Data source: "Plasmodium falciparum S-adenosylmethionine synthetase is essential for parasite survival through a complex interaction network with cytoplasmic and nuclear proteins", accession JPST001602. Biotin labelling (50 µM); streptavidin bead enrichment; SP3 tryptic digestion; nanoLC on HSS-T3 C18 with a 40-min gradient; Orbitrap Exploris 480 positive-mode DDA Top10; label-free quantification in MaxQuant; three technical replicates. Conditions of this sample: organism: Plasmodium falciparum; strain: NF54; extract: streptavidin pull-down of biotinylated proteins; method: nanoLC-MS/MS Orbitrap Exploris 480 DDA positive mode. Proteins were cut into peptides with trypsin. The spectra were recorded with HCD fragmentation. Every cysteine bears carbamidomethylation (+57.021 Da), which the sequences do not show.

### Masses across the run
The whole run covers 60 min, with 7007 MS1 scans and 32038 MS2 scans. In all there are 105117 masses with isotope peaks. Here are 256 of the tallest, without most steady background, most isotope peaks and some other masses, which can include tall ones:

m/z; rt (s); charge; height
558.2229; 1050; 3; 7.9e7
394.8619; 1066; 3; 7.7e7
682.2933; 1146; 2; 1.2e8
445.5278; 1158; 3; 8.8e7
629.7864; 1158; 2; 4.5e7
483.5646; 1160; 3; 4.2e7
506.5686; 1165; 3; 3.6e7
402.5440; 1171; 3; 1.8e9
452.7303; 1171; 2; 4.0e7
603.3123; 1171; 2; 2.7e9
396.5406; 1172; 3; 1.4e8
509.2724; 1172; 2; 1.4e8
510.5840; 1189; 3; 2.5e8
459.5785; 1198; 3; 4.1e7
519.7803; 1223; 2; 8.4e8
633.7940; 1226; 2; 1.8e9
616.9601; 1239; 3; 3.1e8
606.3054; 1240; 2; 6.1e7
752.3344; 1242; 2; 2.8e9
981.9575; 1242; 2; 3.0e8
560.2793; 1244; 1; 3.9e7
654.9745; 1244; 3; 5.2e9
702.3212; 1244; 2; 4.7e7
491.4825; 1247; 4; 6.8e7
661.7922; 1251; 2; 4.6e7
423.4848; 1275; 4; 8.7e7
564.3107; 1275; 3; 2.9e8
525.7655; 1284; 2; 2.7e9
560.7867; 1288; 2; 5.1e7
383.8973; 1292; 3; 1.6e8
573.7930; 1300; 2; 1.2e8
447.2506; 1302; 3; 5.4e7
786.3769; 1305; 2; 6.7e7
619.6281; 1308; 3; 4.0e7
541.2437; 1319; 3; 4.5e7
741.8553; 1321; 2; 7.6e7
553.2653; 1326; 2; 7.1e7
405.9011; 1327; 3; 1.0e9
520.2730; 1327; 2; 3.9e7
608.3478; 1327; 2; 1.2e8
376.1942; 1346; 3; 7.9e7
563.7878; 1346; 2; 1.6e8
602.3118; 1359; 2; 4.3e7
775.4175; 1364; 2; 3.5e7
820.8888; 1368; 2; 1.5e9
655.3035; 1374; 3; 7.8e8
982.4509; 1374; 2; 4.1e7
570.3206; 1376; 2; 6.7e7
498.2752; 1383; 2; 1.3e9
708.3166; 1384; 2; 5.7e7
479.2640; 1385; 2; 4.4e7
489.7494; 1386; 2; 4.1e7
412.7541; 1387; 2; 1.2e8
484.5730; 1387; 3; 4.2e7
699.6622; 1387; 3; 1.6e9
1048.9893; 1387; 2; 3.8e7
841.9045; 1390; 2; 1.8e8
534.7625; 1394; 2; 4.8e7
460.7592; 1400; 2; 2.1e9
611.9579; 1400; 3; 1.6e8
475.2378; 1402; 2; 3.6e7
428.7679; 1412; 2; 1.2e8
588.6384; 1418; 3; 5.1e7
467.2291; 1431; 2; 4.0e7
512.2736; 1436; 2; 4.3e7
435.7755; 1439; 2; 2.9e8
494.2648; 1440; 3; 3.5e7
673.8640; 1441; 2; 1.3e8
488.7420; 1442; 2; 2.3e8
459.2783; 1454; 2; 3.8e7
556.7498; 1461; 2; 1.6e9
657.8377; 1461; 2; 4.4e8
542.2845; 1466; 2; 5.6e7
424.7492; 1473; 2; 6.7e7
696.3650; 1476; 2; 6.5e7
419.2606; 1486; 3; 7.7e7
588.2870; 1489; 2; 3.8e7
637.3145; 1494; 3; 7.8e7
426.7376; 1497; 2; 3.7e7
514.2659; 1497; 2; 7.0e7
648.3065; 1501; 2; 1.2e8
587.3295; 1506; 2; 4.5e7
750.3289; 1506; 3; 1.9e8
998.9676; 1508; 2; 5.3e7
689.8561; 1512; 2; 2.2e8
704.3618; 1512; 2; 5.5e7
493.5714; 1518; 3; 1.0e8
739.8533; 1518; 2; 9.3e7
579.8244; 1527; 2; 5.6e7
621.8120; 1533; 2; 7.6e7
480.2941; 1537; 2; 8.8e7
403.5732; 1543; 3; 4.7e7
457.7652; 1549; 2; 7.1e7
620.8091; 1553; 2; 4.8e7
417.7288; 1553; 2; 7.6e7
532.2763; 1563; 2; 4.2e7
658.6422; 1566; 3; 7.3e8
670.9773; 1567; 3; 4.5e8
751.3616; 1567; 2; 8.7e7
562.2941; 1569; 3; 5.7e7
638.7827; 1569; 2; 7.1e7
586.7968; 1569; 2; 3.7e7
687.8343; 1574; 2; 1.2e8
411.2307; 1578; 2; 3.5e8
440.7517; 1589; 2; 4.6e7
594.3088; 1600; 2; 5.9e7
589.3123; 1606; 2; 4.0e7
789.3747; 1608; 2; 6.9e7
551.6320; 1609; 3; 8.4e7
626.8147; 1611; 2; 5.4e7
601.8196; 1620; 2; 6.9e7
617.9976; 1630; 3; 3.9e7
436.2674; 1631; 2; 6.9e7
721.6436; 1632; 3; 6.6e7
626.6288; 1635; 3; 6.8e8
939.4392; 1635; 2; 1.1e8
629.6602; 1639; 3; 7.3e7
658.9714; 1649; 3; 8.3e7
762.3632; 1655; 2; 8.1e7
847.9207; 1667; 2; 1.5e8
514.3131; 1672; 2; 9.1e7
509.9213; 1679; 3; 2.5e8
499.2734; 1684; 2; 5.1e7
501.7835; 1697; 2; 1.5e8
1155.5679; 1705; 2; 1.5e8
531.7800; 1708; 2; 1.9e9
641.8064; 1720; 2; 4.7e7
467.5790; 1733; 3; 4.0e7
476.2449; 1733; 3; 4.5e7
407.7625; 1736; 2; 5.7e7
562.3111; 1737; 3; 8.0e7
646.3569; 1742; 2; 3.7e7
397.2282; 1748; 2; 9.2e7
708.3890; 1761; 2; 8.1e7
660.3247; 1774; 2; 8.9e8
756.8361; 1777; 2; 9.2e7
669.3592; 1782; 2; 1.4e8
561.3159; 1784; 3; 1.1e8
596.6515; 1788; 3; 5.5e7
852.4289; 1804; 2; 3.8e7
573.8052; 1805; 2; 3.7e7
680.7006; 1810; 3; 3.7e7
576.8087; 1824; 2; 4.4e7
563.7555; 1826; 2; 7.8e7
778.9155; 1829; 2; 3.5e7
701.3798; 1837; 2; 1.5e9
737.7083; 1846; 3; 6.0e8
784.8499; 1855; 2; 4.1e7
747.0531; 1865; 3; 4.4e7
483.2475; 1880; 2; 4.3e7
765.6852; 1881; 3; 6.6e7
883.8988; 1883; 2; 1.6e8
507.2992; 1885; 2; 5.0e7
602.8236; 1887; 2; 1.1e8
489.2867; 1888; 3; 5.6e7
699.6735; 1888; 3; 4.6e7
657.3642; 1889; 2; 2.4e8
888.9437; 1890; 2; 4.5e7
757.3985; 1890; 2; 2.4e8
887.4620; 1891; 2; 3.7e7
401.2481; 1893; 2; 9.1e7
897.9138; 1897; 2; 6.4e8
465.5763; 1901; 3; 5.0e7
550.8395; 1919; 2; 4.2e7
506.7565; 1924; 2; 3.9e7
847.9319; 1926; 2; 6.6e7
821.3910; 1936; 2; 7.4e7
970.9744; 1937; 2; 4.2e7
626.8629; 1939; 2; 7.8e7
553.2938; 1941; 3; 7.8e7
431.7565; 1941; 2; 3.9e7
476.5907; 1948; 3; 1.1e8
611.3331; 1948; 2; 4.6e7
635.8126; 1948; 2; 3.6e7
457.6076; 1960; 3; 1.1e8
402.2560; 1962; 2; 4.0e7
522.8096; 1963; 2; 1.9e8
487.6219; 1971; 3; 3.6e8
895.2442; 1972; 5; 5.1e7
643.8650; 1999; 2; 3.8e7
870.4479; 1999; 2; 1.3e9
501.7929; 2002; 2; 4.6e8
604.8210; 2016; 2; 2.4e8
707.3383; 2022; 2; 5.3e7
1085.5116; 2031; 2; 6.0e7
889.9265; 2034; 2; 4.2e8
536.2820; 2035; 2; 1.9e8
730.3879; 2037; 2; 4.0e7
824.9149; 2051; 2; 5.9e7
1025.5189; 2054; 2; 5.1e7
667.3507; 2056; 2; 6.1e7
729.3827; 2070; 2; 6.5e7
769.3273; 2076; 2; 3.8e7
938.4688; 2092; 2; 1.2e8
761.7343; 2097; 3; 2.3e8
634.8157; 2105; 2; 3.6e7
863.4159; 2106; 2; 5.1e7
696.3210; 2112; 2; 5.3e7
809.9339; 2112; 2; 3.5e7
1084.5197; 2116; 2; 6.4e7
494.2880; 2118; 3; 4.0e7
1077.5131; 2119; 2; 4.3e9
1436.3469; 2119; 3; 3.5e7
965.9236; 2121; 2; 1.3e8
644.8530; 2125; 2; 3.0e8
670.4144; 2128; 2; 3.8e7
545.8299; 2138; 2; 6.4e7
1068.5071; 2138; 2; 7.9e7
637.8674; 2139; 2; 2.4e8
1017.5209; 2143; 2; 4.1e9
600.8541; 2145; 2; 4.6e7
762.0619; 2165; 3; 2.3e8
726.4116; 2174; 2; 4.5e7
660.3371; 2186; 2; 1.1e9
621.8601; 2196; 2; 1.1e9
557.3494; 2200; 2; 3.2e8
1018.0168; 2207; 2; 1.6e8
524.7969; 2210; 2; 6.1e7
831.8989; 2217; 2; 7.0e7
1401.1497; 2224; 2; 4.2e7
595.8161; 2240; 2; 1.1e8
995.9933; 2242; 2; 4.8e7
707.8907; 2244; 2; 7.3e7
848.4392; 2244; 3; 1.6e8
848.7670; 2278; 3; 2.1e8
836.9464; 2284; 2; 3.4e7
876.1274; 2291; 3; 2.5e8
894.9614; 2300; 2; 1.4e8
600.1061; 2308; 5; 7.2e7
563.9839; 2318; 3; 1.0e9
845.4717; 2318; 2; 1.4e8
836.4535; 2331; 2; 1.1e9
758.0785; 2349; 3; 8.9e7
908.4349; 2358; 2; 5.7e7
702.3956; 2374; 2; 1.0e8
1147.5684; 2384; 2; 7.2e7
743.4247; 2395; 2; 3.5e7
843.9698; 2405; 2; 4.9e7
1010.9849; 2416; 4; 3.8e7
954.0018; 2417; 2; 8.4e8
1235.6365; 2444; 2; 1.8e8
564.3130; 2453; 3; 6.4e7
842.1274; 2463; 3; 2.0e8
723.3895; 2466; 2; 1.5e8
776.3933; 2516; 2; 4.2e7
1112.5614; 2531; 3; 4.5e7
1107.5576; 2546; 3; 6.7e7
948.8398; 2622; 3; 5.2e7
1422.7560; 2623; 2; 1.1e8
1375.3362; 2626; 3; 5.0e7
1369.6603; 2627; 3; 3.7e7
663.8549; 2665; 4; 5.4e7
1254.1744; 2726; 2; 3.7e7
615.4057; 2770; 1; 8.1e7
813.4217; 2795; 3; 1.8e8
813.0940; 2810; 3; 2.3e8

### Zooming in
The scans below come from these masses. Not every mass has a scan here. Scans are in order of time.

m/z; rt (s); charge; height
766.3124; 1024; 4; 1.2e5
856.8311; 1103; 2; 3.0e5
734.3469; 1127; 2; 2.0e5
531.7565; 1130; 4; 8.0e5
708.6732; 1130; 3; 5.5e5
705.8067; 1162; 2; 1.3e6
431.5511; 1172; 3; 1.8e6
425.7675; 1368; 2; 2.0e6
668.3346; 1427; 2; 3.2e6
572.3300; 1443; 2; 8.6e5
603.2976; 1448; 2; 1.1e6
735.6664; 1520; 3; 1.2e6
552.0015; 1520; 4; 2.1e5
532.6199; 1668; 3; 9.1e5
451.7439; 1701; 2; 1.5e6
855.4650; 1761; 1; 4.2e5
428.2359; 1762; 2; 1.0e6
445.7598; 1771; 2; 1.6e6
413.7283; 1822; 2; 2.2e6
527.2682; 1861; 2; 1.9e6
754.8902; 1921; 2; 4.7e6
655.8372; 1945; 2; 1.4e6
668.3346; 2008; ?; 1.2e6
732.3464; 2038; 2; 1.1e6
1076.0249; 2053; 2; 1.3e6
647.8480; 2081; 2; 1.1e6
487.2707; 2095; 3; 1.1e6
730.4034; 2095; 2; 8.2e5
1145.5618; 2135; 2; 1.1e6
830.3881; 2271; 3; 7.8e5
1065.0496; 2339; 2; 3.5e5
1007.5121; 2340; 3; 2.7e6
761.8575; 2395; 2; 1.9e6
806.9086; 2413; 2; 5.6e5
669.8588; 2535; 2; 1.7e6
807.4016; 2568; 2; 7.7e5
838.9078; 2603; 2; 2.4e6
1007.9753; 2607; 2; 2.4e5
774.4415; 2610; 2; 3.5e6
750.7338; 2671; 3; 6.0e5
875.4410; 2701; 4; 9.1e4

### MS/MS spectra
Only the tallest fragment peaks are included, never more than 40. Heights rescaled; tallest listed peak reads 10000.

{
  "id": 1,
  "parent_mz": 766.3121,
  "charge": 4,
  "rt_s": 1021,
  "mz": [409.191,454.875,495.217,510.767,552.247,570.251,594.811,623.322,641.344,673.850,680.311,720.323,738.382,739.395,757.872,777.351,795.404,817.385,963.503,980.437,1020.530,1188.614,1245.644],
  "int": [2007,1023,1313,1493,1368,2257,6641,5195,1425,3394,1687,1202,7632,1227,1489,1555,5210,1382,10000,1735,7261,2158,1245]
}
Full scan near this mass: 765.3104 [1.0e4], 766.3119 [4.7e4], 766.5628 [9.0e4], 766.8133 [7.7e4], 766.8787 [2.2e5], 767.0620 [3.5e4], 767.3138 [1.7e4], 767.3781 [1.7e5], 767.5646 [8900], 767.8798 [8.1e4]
Interpretation: NNDNQSDNNNNNHMNNDIYHYNNNR (tentative)
Labelled peaks: y6++ (409.19), y5 (680.31), y6 (817.39), y7 (980.44)

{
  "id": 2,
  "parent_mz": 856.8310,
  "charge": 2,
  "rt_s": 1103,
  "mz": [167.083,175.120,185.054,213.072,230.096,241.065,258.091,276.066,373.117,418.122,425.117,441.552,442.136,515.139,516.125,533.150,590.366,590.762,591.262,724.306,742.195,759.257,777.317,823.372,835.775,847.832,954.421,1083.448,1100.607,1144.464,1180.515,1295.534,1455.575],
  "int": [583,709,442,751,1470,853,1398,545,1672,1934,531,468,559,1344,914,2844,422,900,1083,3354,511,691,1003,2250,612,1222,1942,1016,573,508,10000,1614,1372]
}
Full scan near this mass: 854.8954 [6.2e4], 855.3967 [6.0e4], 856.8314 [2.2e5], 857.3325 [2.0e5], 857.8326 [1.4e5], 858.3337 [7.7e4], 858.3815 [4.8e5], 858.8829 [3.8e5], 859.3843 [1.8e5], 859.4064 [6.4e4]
Interpretation: CPCDPEMVSNSTCR (firm)
Labelled peaks: y1 (175.12), a2 (230.10), b2 (258.09), internal CD (276.07), internal PCD (373.12), b3 (418.12), b4-H2O (515.14), b4 (533.15), y10++ (590.76), y10++ isotope (591.26), y6 (724.31), b6 (759.26), y7 (823.37), precursor-H2O++ (847.83), y8 (954.42), y9 (1083.45), y10 (1180.52), y11 (1295.53), y12 (1455.58)

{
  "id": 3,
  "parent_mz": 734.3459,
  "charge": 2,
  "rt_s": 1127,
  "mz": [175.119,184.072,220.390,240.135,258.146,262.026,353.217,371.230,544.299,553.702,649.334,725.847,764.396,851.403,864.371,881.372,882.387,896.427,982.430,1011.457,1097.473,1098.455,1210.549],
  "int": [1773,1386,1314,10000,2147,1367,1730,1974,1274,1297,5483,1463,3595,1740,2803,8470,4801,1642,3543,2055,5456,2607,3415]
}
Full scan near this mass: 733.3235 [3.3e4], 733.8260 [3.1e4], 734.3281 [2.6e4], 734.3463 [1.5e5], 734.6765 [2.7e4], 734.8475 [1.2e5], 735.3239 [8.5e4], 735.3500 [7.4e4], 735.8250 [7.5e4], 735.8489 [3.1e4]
Interpretation: EKIDTPYNDNMK (good)
Labelled peaks: b2-H2O (240.14), b2 (258.15), b3-H2O (353.22), b3 (371.23), precursor-NH3++ (725.85), y7-NH3 (864.37), y7 (881.37), y8 (982.43), y9 (1097.47), y10 (1210.55)

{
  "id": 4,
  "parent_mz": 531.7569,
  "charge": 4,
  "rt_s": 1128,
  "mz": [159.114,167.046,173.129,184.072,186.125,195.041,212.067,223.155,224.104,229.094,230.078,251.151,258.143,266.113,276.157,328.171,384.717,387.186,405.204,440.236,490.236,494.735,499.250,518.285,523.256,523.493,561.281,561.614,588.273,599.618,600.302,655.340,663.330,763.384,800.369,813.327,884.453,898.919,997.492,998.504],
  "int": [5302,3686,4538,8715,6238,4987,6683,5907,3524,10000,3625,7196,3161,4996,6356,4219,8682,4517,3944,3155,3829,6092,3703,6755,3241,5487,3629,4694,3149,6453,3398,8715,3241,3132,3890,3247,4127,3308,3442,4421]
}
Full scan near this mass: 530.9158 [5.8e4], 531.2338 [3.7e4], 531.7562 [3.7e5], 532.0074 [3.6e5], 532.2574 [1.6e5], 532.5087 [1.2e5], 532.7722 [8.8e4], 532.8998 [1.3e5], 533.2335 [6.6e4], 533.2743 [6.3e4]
Interpretation: NNVDNNKDNVNDLHIEEK (firm)
Labelled peaks: b2-NH3 (212.07), internal LH-CO (223.16), b2 (229.09), internal DN (230.08), internal LH (251.15), y2-H2O (258.14), y2 (276.16), y5++ (328.17), y6++ (384.72), y3-H2O (387.19), y3 (405.20), y8-H2O++ (490.24), y8++ (499.25), y4 (518.29), y13+++ (523.26), y14+++ (561.28), y14+++ isotope (561.61), y15+++ (599.62), y5 (655.34), y11++ (663.33), y15++ (898.92), y8 (997.49)

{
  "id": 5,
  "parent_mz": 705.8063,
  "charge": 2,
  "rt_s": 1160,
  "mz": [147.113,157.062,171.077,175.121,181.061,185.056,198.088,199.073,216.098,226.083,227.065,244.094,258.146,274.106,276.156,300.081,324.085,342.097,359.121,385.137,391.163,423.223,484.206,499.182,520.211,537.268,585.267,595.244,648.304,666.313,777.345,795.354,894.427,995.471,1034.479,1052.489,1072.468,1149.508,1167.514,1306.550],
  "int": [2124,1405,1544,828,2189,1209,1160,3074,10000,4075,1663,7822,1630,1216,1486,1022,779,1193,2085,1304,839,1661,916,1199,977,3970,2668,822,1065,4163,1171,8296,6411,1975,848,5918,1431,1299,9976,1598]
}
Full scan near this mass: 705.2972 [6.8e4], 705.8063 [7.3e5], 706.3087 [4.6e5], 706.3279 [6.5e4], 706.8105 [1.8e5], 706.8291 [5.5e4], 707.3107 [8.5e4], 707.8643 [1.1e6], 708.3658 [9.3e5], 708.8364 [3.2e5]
Interpretation: NEDGTVEENFEK (firm)
Labelled peaks: y1 (147.11), a2 (216.10), b2-H2O (226.08), b2-NH3 (227.07), b2 (244.09), y2-H2O (258.15), internal DGT (274.11), y2 (276.16), b3-NH3 (342.10), b3 (359.12), internal ENF (391.16), y3 (423.22), b5-H2O (499.18), y4 (537.27), y5-H2O (648.30), y5 (666.31), y6-H2O (777.35), y6 (795.35), y7 (894.43), y8 (995.47), y9-H2O (1034.48), y9 (1052.49), y10-H2O (1149.51), y10 (1167.51)

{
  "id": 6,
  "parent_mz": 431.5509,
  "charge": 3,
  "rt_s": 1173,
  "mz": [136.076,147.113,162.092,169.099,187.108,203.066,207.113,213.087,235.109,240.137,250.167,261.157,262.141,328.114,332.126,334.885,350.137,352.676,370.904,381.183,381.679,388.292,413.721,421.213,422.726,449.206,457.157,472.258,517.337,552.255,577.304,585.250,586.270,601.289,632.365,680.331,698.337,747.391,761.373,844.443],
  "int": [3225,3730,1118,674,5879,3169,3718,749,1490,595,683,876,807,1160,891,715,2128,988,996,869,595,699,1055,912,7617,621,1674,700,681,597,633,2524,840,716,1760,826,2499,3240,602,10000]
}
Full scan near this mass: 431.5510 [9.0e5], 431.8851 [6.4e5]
Interpretation: FSDVPDDEKIK (firm)
Labelled peaks: y1 (147.11), internal SD (203.07), a2 (207.11), internal PD (213.09), b2 (235.11), y4-H2O++ (250.17), internal PDD (328.11), b3-H2O (332.13), b3 (350.14), y3 (388.29), y7-H2O++ (413.72), a4 (421.21), y7++ (422.73), b4 (449.21), internal PDDE (457.16), y8++ (472.26), y4 (517.34), internal PDDEK (585.25), y5 (632.37), internal PDDEKI (698.34), y6 (747.39), y7 (844.44)

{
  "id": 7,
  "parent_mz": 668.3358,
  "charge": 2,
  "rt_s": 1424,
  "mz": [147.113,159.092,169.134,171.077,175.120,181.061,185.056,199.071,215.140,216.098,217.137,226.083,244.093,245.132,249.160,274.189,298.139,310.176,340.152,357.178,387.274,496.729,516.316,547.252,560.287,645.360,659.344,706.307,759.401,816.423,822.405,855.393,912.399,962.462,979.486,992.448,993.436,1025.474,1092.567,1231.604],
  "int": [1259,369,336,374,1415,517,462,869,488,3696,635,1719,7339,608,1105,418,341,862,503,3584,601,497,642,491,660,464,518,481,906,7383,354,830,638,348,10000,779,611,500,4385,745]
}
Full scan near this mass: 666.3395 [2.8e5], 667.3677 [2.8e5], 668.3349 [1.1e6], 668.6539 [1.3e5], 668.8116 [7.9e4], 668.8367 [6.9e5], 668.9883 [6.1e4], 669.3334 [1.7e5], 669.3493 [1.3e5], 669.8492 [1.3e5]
Interpretation: NELYGNEEIVR (firm)
Labelled peaks: y1 (175.12), a2 (216.10), b2-H2O (226.08), b2 (244.09), y2 (274.19), b3-NH3 (340.15), b3 (357.18), y3 (387.27), y4 (516.32), y5 (645.36), y6 (759.40), y7 (816.42), y8-NH3 (962.46), y8 (979.49), y9 (1092.57)

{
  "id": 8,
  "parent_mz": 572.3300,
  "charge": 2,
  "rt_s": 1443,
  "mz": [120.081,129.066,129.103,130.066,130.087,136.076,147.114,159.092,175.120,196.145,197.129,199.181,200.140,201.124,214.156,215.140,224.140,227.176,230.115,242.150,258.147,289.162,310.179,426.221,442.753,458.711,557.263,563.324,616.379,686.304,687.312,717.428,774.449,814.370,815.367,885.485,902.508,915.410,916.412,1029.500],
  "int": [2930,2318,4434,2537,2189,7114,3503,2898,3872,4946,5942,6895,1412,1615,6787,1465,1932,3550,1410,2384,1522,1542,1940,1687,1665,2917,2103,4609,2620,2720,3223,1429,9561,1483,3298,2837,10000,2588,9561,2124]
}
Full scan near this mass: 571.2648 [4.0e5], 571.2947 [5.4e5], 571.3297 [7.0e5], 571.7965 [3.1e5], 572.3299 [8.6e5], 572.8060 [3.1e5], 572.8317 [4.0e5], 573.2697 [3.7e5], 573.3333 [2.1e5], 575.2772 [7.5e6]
Interpretation: QIQGTTNLLR (firm)
Labelled peaks: y1 (175.12), a2 (214.16), b2-H2O (224.14), b2 (242.15), y8-H2O++ (442.75), precursor-H2O++ (563.32), y5 (616.38), y6 (717.43), y7 (774.45), y8-NH3 (885.49), y8 (902.51)

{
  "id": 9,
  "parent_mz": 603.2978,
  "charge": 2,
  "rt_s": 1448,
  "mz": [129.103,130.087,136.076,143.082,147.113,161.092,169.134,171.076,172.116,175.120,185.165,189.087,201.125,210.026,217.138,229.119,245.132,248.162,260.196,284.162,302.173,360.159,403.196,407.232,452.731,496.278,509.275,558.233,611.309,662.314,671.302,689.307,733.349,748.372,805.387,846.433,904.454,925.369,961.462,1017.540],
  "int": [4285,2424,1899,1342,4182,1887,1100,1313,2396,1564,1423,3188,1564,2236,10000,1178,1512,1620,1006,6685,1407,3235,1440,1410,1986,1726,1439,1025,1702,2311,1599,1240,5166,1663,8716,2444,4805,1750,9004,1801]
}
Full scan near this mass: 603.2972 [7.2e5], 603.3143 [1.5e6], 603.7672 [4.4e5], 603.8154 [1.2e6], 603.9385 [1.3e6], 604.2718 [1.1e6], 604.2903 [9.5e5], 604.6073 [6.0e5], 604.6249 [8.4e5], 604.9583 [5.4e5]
Interpretation: MIDIAQETER (firm)
Labelled peaks: y1 (175.12), a2 (217.14), b2 (245.13), b3 (360.16), y5 (662.31), y6 (733.35), y7 (846.43), y8 (961.46)
Probably co-isolated: STLVGHDTFTK (2+, m/z 603.31): y1 (147.11), b2 (189.09), y2 (248.16), b3 (302.17), y4 (496.28), y5 (611.31), y7 (805.39), y8 (904.45), y9 (1017.54)

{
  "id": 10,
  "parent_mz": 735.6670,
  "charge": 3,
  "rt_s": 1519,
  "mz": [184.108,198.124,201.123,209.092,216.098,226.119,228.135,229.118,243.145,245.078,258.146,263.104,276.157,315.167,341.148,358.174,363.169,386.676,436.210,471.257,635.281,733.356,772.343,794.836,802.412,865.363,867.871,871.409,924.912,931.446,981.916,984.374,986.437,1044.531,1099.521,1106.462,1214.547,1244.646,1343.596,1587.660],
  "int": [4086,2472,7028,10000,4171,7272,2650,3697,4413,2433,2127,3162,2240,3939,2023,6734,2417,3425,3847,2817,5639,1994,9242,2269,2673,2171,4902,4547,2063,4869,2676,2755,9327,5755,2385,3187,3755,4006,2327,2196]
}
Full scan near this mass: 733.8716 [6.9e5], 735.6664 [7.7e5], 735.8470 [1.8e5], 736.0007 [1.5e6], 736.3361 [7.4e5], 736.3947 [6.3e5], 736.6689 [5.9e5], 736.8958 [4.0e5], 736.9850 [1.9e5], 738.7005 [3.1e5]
Interpretation: NKDIFDEEDIDVHNNMEK (firm)
Labelled peaks: internal DI-CO (201.12), b2-NH3 (226.12), internal DI (229.12), b2 (243.15), internal DE (245.08), y2-H2O (258.15), internal FD (263.10), y2 (276.16), b3-NH3 (341.15), b3 (358.17), y6++ (386.68), y7++ (436.21), b4 (471.26), y5 (635.28), b6 (733.36), y6 (772.34), y14++ (867.87), y7 (871.41), y16++ (981.92), y8 (986.44), y9 (1099.52), b9 (1106.46), y10 (1214.55), y11 (1343.60), y13 (1587.66)

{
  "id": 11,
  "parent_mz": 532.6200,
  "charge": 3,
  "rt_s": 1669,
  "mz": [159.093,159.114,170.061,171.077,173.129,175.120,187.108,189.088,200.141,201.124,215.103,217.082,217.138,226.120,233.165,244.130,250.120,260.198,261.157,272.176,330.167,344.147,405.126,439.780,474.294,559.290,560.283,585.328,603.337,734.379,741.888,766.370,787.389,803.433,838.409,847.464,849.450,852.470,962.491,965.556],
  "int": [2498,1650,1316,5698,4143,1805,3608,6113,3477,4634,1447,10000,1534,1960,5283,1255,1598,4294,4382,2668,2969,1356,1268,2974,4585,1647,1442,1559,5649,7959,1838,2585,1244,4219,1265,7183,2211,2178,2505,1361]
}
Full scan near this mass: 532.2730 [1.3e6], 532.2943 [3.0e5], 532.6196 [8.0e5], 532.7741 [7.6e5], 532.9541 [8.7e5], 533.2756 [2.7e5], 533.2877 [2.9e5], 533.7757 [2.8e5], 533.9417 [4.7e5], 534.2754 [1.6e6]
Interpretation: ISSDDILHNNIINK (good)
Labelled peaks: a2 (173.13), b2 (201.12), y2-NH3 (244.13), y2 (261.16), y13++ (741.89), y7 (852.47), y8 (965.56)

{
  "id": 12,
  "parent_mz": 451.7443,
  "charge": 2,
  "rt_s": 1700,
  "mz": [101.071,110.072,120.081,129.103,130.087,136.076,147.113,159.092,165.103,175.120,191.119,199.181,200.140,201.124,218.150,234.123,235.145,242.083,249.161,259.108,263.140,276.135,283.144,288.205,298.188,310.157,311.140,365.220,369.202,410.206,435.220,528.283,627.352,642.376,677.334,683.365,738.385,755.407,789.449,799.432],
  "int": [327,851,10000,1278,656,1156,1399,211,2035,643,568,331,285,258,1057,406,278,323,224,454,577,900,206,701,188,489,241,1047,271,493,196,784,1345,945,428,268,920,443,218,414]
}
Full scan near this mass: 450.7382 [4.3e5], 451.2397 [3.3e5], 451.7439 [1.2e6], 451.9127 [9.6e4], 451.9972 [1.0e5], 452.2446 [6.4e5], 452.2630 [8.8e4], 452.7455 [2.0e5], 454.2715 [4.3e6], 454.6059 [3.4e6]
Interpretation: FQVYFAK (firm)
Labelled peaks: Imm-Q (101.07), Imm-F (120.08), y1-H2O (129.10), y1-NH3 (130.09), Imm-Y (136.08), y1 (147.11), y2-H2O (200.14), y2-NH3 (201.12), y2 (218.15), internal VY-CO (235.15), b2-NH3 (259.11), internal VY (263.14), b2 (276.14), internal YF-CO (283.14), internal YF (311.14), y3 (365.22), internal VYF (410.21), y4 (528.28), y5 (627.35), y6-NH3 (738.39), y6 (755.41)

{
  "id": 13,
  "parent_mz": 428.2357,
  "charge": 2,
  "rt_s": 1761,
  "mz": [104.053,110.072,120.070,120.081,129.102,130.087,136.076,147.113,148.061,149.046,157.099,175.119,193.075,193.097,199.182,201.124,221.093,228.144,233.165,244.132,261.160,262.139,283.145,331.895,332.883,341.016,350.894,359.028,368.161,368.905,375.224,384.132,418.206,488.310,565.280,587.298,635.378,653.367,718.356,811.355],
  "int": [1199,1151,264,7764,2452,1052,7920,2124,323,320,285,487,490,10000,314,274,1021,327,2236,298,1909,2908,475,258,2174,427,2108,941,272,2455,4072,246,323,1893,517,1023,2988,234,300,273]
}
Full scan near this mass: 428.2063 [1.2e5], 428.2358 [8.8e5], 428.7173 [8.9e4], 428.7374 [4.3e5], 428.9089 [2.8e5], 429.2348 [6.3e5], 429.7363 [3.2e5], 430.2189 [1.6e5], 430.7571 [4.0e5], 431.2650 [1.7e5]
Interpretation: GYFILDK (firm)
Labelled peaks: Imm-F (120.08), y1-H2O (129.10), y1-NH3 (130.09), Imm-Y (136.08), y1 (147.11), a2 (193.10), b2 (221.09), internal FI-CO (233.17), y2-H2O (244.13), internal FI (261.16), y2 (262.14), b3 (368.16), y3 (375.22), y4 (488.31), y5 (635.38)

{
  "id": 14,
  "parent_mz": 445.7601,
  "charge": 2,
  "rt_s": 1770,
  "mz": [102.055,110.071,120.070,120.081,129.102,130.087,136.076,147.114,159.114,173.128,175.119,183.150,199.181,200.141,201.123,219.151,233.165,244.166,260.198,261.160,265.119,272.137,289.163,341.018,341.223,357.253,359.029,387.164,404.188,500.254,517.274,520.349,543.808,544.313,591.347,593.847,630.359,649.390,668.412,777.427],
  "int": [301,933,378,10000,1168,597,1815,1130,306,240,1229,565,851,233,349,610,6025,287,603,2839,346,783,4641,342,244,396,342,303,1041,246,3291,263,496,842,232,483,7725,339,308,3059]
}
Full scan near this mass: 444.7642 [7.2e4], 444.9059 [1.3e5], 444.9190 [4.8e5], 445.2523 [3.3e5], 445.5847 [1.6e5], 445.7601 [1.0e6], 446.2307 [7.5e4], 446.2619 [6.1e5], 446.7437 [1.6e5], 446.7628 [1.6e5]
Interpretation: IFILDNR (firm)
Labelled peaks: Imm-F (120.08), y1 (175.12), a2 (233.17), b2 (261.16), y2-NH3 (272.14), y2 (289.16), y3-NH3 (387.16), y3 (404.19), y4 (517.27), y5 (630.36), y6 (777.43)

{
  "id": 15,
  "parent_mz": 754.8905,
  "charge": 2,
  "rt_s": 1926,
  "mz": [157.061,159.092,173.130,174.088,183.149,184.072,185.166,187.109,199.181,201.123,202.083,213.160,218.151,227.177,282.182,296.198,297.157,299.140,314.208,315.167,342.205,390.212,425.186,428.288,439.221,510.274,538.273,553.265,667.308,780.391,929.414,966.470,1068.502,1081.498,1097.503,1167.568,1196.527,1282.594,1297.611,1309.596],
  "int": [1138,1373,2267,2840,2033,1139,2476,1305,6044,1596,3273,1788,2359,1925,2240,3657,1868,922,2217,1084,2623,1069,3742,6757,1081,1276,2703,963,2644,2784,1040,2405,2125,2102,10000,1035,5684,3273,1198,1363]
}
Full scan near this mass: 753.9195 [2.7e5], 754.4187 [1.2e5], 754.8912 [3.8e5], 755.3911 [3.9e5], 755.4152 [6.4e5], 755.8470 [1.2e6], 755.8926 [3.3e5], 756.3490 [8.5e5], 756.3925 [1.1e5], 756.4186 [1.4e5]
Interpretation: LIDVCENEYLLK (good)
Labelled peaks: a2 (199.18), b2 (227.18), a3 (314.21), b3 (342.21), y6++ (390.21), y8 (1068.50), y9 (1167.57), y10 (1282.59)
Probably co-isolated: NSIDDWLNNYEK (2+, m/z 755.85): b2 (202.08), b3 (315.17), y3 (439.22), y5 (667.31), y6 (780.39), y7 (966.47), y8 (1081.50), y9 (1196.53), y10 (1309.60)

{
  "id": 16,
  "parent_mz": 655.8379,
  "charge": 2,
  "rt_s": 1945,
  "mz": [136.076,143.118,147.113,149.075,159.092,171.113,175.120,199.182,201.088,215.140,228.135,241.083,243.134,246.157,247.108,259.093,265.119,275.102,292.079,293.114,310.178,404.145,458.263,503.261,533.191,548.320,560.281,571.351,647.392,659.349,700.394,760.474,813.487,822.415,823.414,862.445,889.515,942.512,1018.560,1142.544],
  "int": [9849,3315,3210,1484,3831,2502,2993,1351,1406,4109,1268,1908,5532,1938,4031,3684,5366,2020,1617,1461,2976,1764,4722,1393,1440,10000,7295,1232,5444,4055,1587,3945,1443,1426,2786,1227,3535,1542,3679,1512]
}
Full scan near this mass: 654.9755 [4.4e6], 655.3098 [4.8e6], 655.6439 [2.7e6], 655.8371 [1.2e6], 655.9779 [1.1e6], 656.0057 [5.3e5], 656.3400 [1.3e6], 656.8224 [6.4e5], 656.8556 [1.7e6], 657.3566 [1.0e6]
Interpretation: EYEEIVPYLR (firm)
Labelled peaks: Imm-Y (136.08), y1 (175.12), internal EI-CO (215.14), internal EE-H2O (241.08), internal EI (243.13), internal EE (259.09), a2 (265.12), b2-H2O (275.10), b2 (293.11), b3-H2O (404.15), b4-H2O (533.19), y4 (548.32), y5 (647.39), y6 (760.47), y7 (889.52), y8 (1018.56)
Probably co-isolated: NAHSATTWSGQYVGGAEAR (3+, m/z 654.98): y2 (246.16), y5 (503.26), y6 (560.28), y7 (659.35), y8 (822.42)

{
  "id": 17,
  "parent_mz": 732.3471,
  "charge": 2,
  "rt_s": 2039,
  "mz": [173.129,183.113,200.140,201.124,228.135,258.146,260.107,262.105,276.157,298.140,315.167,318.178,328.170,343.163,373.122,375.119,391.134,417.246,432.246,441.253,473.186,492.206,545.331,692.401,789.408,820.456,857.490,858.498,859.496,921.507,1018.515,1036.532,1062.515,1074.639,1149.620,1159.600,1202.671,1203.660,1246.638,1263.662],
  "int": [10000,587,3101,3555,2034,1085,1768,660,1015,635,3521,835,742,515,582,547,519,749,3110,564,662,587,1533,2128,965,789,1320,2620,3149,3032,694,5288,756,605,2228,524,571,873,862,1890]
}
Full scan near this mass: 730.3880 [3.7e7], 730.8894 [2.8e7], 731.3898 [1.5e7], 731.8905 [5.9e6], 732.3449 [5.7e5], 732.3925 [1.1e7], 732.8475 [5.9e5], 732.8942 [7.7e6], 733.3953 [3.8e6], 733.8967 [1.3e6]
Interpretation: (+42.01)-MDICISHLYNR (tentative)
Labelled peaks: y6 (789.41), y8 (1062.52)
Probably co-isolated: SLNLDTQFLGVEK (2+, m/z 732.39): b2 (201.12), y2 (276.16), b3 (315.17), y4 (432.25), y5 (545.33), y6 (692.40), y7 (820.46), y8 (921.51), y9 (1036.53), y10 (1149.62), y11 (1263.66)

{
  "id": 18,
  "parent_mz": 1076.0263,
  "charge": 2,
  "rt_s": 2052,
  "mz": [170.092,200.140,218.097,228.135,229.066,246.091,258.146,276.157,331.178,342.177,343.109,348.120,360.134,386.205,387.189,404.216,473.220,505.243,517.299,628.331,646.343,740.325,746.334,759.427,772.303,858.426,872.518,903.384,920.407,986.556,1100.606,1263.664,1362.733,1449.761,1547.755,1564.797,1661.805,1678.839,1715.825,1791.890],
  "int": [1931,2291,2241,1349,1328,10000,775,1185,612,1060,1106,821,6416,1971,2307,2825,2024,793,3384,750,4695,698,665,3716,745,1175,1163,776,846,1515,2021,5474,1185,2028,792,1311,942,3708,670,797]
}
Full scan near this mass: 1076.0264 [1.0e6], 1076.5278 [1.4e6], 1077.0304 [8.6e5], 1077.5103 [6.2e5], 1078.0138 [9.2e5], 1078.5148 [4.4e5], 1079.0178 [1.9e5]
Interpretation: NMNINDSVYNNIIEIQEK (firm)
Labelled peaks: internal NI-CO (200.14), a2 (218.10), internal NI (228.14), b2-NH3 (229.07), b2 (246.09), y2-H2O (258.15), y2 (276.16), internal NIN (342.18), b3-NH3 (343.11), b3 (360.13), y3-H2O (386.21), y3-NH3 (387.19), y3 (404.22), b4 (473.22), internal YNNI (505.24), y4 (517.30), y5-H2O (628.33), y5 (646.34), y6 (759.43), b7-NH3 (772.30), y7 (872.52), y8 (986.56), y9 (1100.61), y10 (1263.66), y11 (1362.73), y12 (1449.76), y13-NH3 (1547.76), y13 (1564.80), y14-NH3 (1661.81), y14 (1678.84)

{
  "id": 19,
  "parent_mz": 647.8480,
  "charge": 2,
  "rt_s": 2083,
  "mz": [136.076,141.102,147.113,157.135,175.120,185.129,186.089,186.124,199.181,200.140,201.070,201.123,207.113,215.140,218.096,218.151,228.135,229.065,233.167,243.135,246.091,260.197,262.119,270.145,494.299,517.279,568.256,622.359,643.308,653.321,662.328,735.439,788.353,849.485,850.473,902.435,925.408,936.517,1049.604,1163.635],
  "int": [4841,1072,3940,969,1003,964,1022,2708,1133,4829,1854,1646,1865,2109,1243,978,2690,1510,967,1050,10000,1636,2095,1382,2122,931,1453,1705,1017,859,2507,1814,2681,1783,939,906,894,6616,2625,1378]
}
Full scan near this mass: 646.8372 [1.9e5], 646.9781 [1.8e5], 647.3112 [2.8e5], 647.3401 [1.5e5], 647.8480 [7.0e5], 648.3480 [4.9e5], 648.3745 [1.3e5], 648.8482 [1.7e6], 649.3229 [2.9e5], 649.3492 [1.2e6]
Interpretation: MNISNIQSFIK (firm)
Labelled peaks: y1 (147.11), internal NI-CO (200.14), internal IS (201.12), a2 (218.10), internal NI (228.14), b2-NH3 (229.07), b2 (246.09), y2 (260.20), y4 (494.30), y5 (622.36), y6 (735.44), y7 (849.49), y8 (936.52), y9 (1049.60), y10 (1163.64)

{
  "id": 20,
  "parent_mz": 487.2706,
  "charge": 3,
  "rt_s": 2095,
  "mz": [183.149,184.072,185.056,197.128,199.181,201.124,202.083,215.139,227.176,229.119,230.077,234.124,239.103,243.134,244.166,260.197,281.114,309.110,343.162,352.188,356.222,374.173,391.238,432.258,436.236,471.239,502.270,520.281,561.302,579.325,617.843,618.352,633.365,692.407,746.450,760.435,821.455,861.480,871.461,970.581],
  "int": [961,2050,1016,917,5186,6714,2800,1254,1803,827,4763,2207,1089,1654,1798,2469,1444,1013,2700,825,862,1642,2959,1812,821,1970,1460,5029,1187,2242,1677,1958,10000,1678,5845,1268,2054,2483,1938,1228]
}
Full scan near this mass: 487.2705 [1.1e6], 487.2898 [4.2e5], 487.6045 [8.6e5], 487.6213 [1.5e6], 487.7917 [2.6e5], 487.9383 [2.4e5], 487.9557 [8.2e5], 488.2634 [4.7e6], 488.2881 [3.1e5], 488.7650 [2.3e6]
Interpretation: DINFPLYVHTLK (good)
Labelled peaks: a2 (201.12), b2 (229.12), y2 (260.20), b3 (343.16), y6 (760.44), y8 (970.58)
Probably co-isolated: NDLLEMLK (2+, m/z 488.26): b2 (230.08), y3 (391.24), y4 (520.28), y5 (633.37), y6 (746.45), y7 (861.48)

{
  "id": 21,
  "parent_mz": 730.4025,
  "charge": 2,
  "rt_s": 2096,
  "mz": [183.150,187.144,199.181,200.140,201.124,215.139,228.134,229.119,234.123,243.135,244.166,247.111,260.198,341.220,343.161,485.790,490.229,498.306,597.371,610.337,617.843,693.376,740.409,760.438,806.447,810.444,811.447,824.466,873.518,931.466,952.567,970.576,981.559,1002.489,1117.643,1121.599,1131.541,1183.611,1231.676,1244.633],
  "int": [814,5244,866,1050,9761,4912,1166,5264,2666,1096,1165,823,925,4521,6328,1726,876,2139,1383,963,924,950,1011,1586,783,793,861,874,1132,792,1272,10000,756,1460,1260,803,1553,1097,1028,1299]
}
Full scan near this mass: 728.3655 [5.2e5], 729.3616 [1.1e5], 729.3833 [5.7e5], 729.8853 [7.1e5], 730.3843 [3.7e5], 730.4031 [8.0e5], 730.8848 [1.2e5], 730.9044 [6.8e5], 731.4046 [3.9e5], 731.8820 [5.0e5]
The same neutral mass as scan 20, in a different charge state and at about the same time. Shared peaks include scan 20's b2, b3, y2, y6 and y8.
Interpretation: DINFPLYVHTLK (firm)
Labelled peaks: internal TL-CO (187.14), internal IN-CO (200.14), a2 (201.12), internal TL (215.14), internal IN (228.13), b2 (229.12), y2 (260.20), b3 (343.16), y8++ (485.79), b4 (490.23), y4 (498.31), y5 (597.37), internal PLYVH (610.34), y6 (760.44), y7 (873.52), y8-H2O (952.57), y8 (970.58), y9 (1117.64), y10 (1231.68)

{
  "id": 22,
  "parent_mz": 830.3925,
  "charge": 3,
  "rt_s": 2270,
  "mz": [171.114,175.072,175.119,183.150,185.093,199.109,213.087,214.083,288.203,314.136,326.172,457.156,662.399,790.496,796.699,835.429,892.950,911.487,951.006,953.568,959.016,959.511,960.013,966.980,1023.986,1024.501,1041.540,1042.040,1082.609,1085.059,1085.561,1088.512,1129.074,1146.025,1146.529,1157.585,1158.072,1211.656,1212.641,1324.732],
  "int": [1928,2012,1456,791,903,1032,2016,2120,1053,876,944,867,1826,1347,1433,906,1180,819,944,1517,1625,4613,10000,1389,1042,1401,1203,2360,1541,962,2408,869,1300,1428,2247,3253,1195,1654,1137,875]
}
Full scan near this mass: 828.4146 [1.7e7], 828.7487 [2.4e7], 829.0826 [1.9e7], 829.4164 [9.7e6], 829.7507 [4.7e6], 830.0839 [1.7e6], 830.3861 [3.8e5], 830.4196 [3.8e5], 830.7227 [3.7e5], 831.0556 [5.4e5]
Interpretation: TPDEDFDSEELEEYKNFLLR (good)
Labelled peaks: a2 (171.11), y1 (175.12), b2 (199.11), y2 (288.20), b3 (314.14), internal PDED (457.16), y5 (662.40), y6 (790.50), y19+++ (796.70), y13++ (835.43), y14++ (892.95), y7 (953.57), y16++ (1023.99), y8 (1082.61), y17++ (1088.51), y18++ (1146.03), y18++ isotope (1146.53), y9 (1211.66), y10 (1324.73)

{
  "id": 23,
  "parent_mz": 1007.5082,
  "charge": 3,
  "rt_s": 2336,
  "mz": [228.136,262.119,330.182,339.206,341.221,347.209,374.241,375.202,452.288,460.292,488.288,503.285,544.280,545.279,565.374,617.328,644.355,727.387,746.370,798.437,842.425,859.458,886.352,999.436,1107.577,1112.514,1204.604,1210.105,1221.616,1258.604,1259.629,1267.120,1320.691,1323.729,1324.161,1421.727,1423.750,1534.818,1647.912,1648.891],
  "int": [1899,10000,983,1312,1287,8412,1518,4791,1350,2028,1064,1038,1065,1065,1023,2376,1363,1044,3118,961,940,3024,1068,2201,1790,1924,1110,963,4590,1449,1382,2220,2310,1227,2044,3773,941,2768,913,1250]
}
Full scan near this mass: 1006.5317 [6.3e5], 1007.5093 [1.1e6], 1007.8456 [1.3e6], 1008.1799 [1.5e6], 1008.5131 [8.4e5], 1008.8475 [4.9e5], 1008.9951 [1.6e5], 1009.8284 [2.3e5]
Interpretation: FGGLINNQDYNHLLTVNTFIENENIK (firm)
Labelled peaks: internal IN (228.14), b3 (262.12), internal LIN (341.22), a4 (347.21), y3 (374.24), b4 (375.20), a5 (460.29), b5 (488.29), y4 (503.29), y9-H2O++ (545.28), y5 (617.33), y6 (746.37), y7-NH3 (842.43), y7 (859.46), y9 (1107.58), y20++ (1210.11), y10 (1221.62), y21-NH3++ (1258.60), b22++ (1259.63), y21++ (1267.12), y11 (1320.69), b23++ (1324.16), y12 (1421.73), y13 (1534.82), y14 (1647.91)

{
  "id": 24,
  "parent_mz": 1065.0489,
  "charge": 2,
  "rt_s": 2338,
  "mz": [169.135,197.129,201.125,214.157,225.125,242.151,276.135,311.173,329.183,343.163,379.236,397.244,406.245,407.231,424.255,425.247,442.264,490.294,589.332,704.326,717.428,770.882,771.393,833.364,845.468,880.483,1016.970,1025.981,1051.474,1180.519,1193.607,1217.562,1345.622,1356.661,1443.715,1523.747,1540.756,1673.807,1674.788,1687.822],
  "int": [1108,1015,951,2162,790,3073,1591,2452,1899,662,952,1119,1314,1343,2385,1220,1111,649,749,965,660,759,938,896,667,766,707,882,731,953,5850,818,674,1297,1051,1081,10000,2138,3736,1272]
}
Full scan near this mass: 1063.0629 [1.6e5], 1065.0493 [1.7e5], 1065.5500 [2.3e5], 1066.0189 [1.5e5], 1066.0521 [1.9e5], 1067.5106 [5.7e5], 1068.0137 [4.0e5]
Interpretation: QLSLFPSYPSEYNIEITK (firm)
Labelled peaks: internal LS (201.13), a2 (214.16), b2-NH3 (225.13), b2 (242.15), b3-H2O (311.17), b3 (329.18), b4-H2O (424.26), b4-NH3 (425.25), b4 (442.26), y4 (490.29), b5 (589.33), internal PSEYNI (704.33), y6 (717.43), y13++ (770.88), y7 (880.48), y10 (1193.61), y11 (1356.66), y12 (1443.72), y13-NH3 (1523.75), y13 (1540.76), y14 (1687.82)

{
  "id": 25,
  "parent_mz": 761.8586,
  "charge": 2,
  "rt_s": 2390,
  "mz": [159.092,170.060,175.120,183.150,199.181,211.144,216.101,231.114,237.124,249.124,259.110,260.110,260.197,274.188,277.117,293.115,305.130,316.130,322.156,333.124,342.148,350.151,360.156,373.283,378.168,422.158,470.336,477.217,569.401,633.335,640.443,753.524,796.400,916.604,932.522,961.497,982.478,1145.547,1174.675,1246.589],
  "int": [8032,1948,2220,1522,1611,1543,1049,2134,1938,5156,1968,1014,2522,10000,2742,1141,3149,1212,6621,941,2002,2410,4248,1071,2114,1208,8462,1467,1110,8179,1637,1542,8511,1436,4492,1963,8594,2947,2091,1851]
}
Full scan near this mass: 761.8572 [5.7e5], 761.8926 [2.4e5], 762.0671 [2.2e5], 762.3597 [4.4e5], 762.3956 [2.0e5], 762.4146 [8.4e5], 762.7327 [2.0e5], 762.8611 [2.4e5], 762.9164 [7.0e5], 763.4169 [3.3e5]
Interpretation: EFTYWYPFDVR (firm)
Labelled peaks: Imm-W (159.09), y1 (175.12), a2 (249.12), b2-H2O (259.11), y2 (274.19), b2 (277.12), b3-H2O (360.16), b3 (378.17), y5 (633.34), y6 (796.40), y7 (982.48), y8 (1145.55), y9 (1246.59)
Probably co-isolated: WYEEYLAVPIIK (2+, m/z 762.42): y2 (260.20), b2 (350.15), y3 (373.28), y4 (470.34), y5 (569.40), y6 (640.44), y7 (753.52), y10 (1174.68)

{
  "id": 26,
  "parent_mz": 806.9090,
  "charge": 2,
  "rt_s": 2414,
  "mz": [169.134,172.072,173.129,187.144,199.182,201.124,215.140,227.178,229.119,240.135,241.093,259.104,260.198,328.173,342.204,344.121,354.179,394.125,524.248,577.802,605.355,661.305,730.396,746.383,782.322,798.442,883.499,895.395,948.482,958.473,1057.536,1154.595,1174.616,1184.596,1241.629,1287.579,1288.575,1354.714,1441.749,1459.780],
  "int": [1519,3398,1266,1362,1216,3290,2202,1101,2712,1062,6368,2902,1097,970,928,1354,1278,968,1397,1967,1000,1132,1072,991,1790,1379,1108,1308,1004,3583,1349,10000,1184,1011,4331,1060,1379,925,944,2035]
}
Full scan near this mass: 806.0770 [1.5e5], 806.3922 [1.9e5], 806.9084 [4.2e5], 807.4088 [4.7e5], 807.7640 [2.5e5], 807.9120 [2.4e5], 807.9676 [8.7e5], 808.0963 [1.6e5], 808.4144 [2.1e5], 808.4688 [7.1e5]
Interpretation: NGSLSPVCFYDLIK (firm)
Labelled peaks: b2 (172.07), internal SL-CO (173.13), internal LI-CO (199.18), internal SL (201.12), internal LI (227.18), internal DL (229.12), b3-H2O (241.09), b3 (259.10), y2 (260.20), internal DLI (342.20), b4-H2O (354.18), y9++ (577.80), internal PVCFYD (782.32), y6 (798.44), y7 (958.47), y8 (1057.54), y9 (1154.60), y10 (1241.63), y11 (1354.71), y12 (1441.75)

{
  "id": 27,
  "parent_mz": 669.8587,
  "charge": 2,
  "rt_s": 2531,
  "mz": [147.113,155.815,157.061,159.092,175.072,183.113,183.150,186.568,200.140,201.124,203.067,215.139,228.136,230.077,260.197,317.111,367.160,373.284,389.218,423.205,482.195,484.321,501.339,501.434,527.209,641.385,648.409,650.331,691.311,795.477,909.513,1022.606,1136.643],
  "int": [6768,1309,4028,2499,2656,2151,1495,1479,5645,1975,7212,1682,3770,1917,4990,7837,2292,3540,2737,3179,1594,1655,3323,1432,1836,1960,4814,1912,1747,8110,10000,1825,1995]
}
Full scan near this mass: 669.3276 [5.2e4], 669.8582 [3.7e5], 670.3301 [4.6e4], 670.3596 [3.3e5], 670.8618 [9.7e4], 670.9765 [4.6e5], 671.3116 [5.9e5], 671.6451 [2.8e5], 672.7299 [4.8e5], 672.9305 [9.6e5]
Interpretation: SDNLNFFQLLK (firm)
Labelled peaks: y1 (147.11), a2 (175.07), internal NL-CO (200.14), b2 (203.07), internal NL (228.14), internal DN (230.08), y2 (260.20), b3 (317.11), y3 (373.28), internal FQL (389.22), internal FFQ (423.21), y4 (501.34), b5-NH3 (527.21), y5 (648.41), b6 (691.31), y6 (795.48), y7 (909.51), y8 (1022.61), y9 (1136.64)

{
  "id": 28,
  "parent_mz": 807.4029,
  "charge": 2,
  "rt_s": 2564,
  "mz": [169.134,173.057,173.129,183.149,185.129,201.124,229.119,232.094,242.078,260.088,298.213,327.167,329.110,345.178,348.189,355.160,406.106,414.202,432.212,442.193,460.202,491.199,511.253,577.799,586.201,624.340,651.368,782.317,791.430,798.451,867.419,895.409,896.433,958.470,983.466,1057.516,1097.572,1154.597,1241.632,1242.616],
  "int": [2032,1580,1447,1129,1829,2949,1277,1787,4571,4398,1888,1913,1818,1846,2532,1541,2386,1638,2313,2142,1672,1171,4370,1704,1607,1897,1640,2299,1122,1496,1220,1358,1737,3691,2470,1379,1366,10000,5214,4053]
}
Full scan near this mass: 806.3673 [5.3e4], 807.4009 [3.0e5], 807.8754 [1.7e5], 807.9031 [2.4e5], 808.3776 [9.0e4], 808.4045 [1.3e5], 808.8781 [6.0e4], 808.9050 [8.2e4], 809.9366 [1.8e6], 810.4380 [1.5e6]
Compared with scan 26, the neutral mass is about 0.99 Da heavier. Shared peaks include that scan's y6, y7, y9, y9++ and y10. Shifted by that mass: scan 26's b2 to 173.06, b3 to 260.09.
Interpretation: N(+0.98)GSLSPVCFYDLIK (firm)
Labelled peaks: b2 (173.06), internal SL-CO (173.13), internal SL (201.12), internal DL (229.12), a3 (232.09), b3-H2O (242.08), b3 (260.09), internal GSLS (345.18), b4-H2O (355.16), a5 (432.21), b5-H2O (442.19), b5 (460.20), y9++ (577.80), internal CFYD (586.20), y5 (651.37), internal PVCFYD (782.32), y6 (798.45), y7 (958.47), y9 (1154.60), y10 (1241.63)

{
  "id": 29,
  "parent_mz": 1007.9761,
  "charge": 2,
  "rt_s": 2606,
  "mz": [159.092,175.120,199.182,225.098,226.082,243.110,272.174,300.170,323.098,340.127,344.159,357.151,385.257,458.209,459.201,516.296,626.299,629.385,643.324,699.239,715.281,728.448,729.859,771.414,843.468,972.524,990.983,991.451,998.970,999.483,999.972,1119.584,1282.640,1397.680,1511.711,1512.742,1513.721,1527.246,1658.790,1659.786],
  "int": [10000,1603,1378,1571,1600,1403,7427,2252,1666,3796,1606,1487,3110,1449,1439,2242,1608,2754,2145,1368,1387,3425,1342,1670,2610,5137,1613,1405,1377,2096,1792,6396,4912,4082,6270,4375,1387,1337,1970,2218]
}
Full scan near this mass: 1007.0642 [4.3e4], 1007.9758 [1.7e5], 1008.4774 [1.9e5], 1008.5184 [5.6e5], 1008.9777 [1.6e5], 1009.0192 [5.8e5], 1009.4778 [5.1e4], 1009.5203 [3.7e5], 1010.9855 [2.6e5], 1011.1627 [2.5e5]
Interpretation: QNNFNDYFEDVLMLPR (firm)
Labelled peaks: y1 (175.12), b2-H2O (225.10), b2-NH3 (226.08), b2 (243.11), y2 (272.17), b3-NH3 (340.13), b3 (357.15), y3 (385.26), y4 (516.30), y5 (629.39), b6-H2O (715.28), y6 (728.45), y7 (843.47), y8 (972.52), precursor-H2O++ (998.97), y9 (1119.58), y10 (1282.64), y11 (1397.68), y12 (1511.71), y13 (1658.79), y13 isotope (1659.79)

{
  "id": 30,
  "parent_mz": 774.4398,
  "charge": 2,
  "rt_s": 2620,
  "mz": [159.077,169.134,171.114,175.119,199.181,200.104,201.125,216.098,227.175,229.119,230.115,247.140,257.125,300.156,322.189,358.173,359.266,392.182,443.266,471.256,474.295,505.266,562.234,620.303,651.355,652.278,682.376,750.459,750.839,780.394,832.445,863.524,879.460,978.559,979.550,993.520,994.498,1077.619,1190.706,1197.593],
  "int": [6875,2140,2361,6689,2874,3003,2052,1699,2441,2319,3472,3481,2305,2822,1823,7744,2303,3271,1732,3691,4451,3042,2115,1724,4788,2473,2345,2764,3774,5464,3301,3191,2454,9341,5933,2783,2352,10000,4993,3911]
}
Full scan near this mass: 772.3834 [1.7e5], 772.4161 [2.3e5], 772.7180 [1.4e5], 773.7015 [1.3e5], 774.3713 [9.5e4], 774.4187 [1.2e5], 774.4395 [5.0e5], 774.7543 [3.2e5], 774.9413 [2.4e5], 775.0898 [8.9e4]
Interpretation: TGAQLVDLYIDLVK (firm)
Labelled peaks: b2 (159.08), b3 (230.12), internal GAQ (257.13), b4 (358.17), y3 (359.27), internal DLY (392.18), a5 (443.27), b5 (471.26), y4 (474.30), internal DLYI (505.27), y7 (863.52), y8 (978.56), y9 (1077.62), y10 (1190.71)

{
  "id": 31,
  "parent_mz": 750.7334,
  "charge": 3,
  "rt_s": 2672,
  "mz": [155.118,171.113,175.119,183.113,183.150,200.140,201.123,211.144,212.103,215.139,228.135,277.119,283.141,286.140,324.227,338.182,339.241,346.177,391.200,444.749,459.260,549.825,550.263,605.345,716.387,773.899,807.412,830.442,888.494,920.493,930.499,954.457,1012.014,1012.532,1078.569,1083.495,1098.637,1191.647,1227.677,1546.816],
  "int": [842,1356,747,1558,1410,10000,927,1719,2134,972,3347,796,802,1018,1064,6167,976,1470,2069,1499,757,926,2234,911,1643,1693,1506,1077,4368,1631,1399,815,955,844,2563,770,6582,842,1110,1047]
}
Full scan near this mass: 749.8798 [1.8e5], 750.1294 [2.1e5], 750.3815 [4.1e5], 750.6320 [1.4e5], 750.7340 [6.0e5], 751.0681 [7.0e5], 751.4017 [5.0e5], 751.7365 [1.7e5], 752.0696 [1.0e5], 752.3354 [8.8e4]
Interpretation: NLYSLLDGFEPLPLKPDYR (firm)
Labelled peaks: y1 (175.12), internal SL-H2O (183.11), internal PL-CO (183.15), a2 (200.14), internal SL (201.12), internal PL (211.14), b2 (228.14), internal FE (277.12), internal LDG (286.14), internal LPL (324.23), y2 (338.18), internal PLK (339.24), b3 (391.20), y7++ (444.75), y9++ (549.83), y4 (550.26), y12++ (716.39), y13++ (773.90), y14++ (830.44), y7 (888.49), y16++ (930.50), y9 (1098.64), y10 (1227.68)

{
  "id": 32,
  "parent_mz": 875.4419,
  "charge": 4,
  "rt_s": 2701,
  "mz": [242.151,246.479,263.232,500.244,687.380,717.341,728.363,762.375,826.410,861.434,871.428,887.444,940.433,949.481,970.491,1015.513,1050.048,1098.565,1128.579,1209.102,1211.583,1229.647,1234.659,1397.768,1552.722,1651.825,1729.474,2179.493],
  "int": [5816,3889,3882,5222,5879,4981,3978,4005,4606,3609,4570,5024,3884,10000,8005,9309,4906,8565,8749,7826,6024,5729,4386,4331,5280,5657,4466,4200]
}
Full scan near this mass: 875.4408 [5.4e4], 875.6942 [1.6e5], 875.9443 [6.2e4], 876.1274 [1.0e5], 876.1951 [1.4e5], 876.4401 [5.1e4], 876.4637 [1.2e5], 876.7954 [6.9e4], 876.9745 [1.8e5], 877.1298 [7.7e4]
Interpretation: ISANNLEEVLCGTSLFVVNNIEEEEEYKKK (good)
Labelled peaks: b5 (500.24), y13++ (826.41), b8 (871.43), y15++ (949.48), b9 (970.49), y19++ (1128.58), y9 (1211.58), y12 (1552.72), y13 (1651.83)

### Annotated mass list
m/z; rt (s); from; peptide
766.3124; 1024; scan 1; NNDNQSDNNNNNHMNNDIYHYNNNR (uncertain)
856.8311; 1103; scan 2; CPCDPEMVSNSTCR
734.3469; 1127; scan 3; EKIDTPYNDNMK
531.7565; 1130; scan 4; NNVDNNKDNVNDLHIEEK
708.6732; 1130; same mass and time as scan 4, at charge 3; NNVDNNKDNVNDLHIEEK
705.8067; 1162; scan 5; NEDGTVEENFEK
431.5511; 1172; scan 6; FSDVPDDEKIK
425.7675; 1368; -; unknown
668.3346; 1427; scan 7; NELYGNEEIVR
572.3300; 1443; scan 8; QIQGTTNLLR
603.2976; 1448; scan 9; MIDIAQETER
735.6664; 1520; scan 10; NKDIFDEEDIDVHNNMEK
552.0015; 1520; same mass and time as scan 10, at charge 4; NKDIFDEEDIDVHNNMEK
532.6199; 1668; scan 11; ISSDDILHNNIINK
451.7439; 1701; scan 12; FQVYFAK
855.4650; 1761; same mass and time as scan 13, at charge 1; GYFILDK
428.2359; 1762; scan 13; GYFILDK
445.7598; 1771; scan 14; IFILDNR
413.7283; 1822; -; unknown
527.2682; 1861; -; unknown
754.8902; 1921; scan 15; LIDVCENEYLLK
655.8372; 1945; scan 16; EYEEIVPYLR
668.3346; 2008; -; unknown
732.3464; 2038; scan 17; (+42.01)-MDICISHLYNR (uncertain)
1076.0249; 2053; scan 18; NMNINDSVYNNIIEIQEK
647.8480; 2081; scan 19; MNISNIQSFIK
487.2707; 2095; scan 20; DINFPLYVHTLK
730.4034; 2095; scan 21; DINFPLYVHTLK
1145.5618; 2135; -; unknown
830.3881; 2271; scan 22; TPDEDFDSEELEEYKNFLLR
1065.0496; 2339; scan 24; QLSLFPSYPSEYNIEITK
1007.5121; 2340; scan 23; FGGLINNQDYNHLLTVNTFIENENIK
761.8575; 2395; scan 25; EFTYWYPFDVR
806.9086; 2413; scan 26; NGSLSPVCFYDLIK
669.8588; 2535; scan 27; SDNLNFFQLLK
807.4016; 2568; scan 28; N(+0.98)GSLSPVCFYDLIK
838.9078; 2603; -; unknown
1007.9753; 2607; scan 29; QNNFNDYFEDVLMLPR
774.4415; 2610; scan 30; TGAQLVDLYIDLVK
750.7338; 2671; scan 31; NLYSLLDGFEPLPLKPDYR
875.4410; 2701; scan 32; ISANNLEEVLCGTSLFVVNNIEEEEEYKKK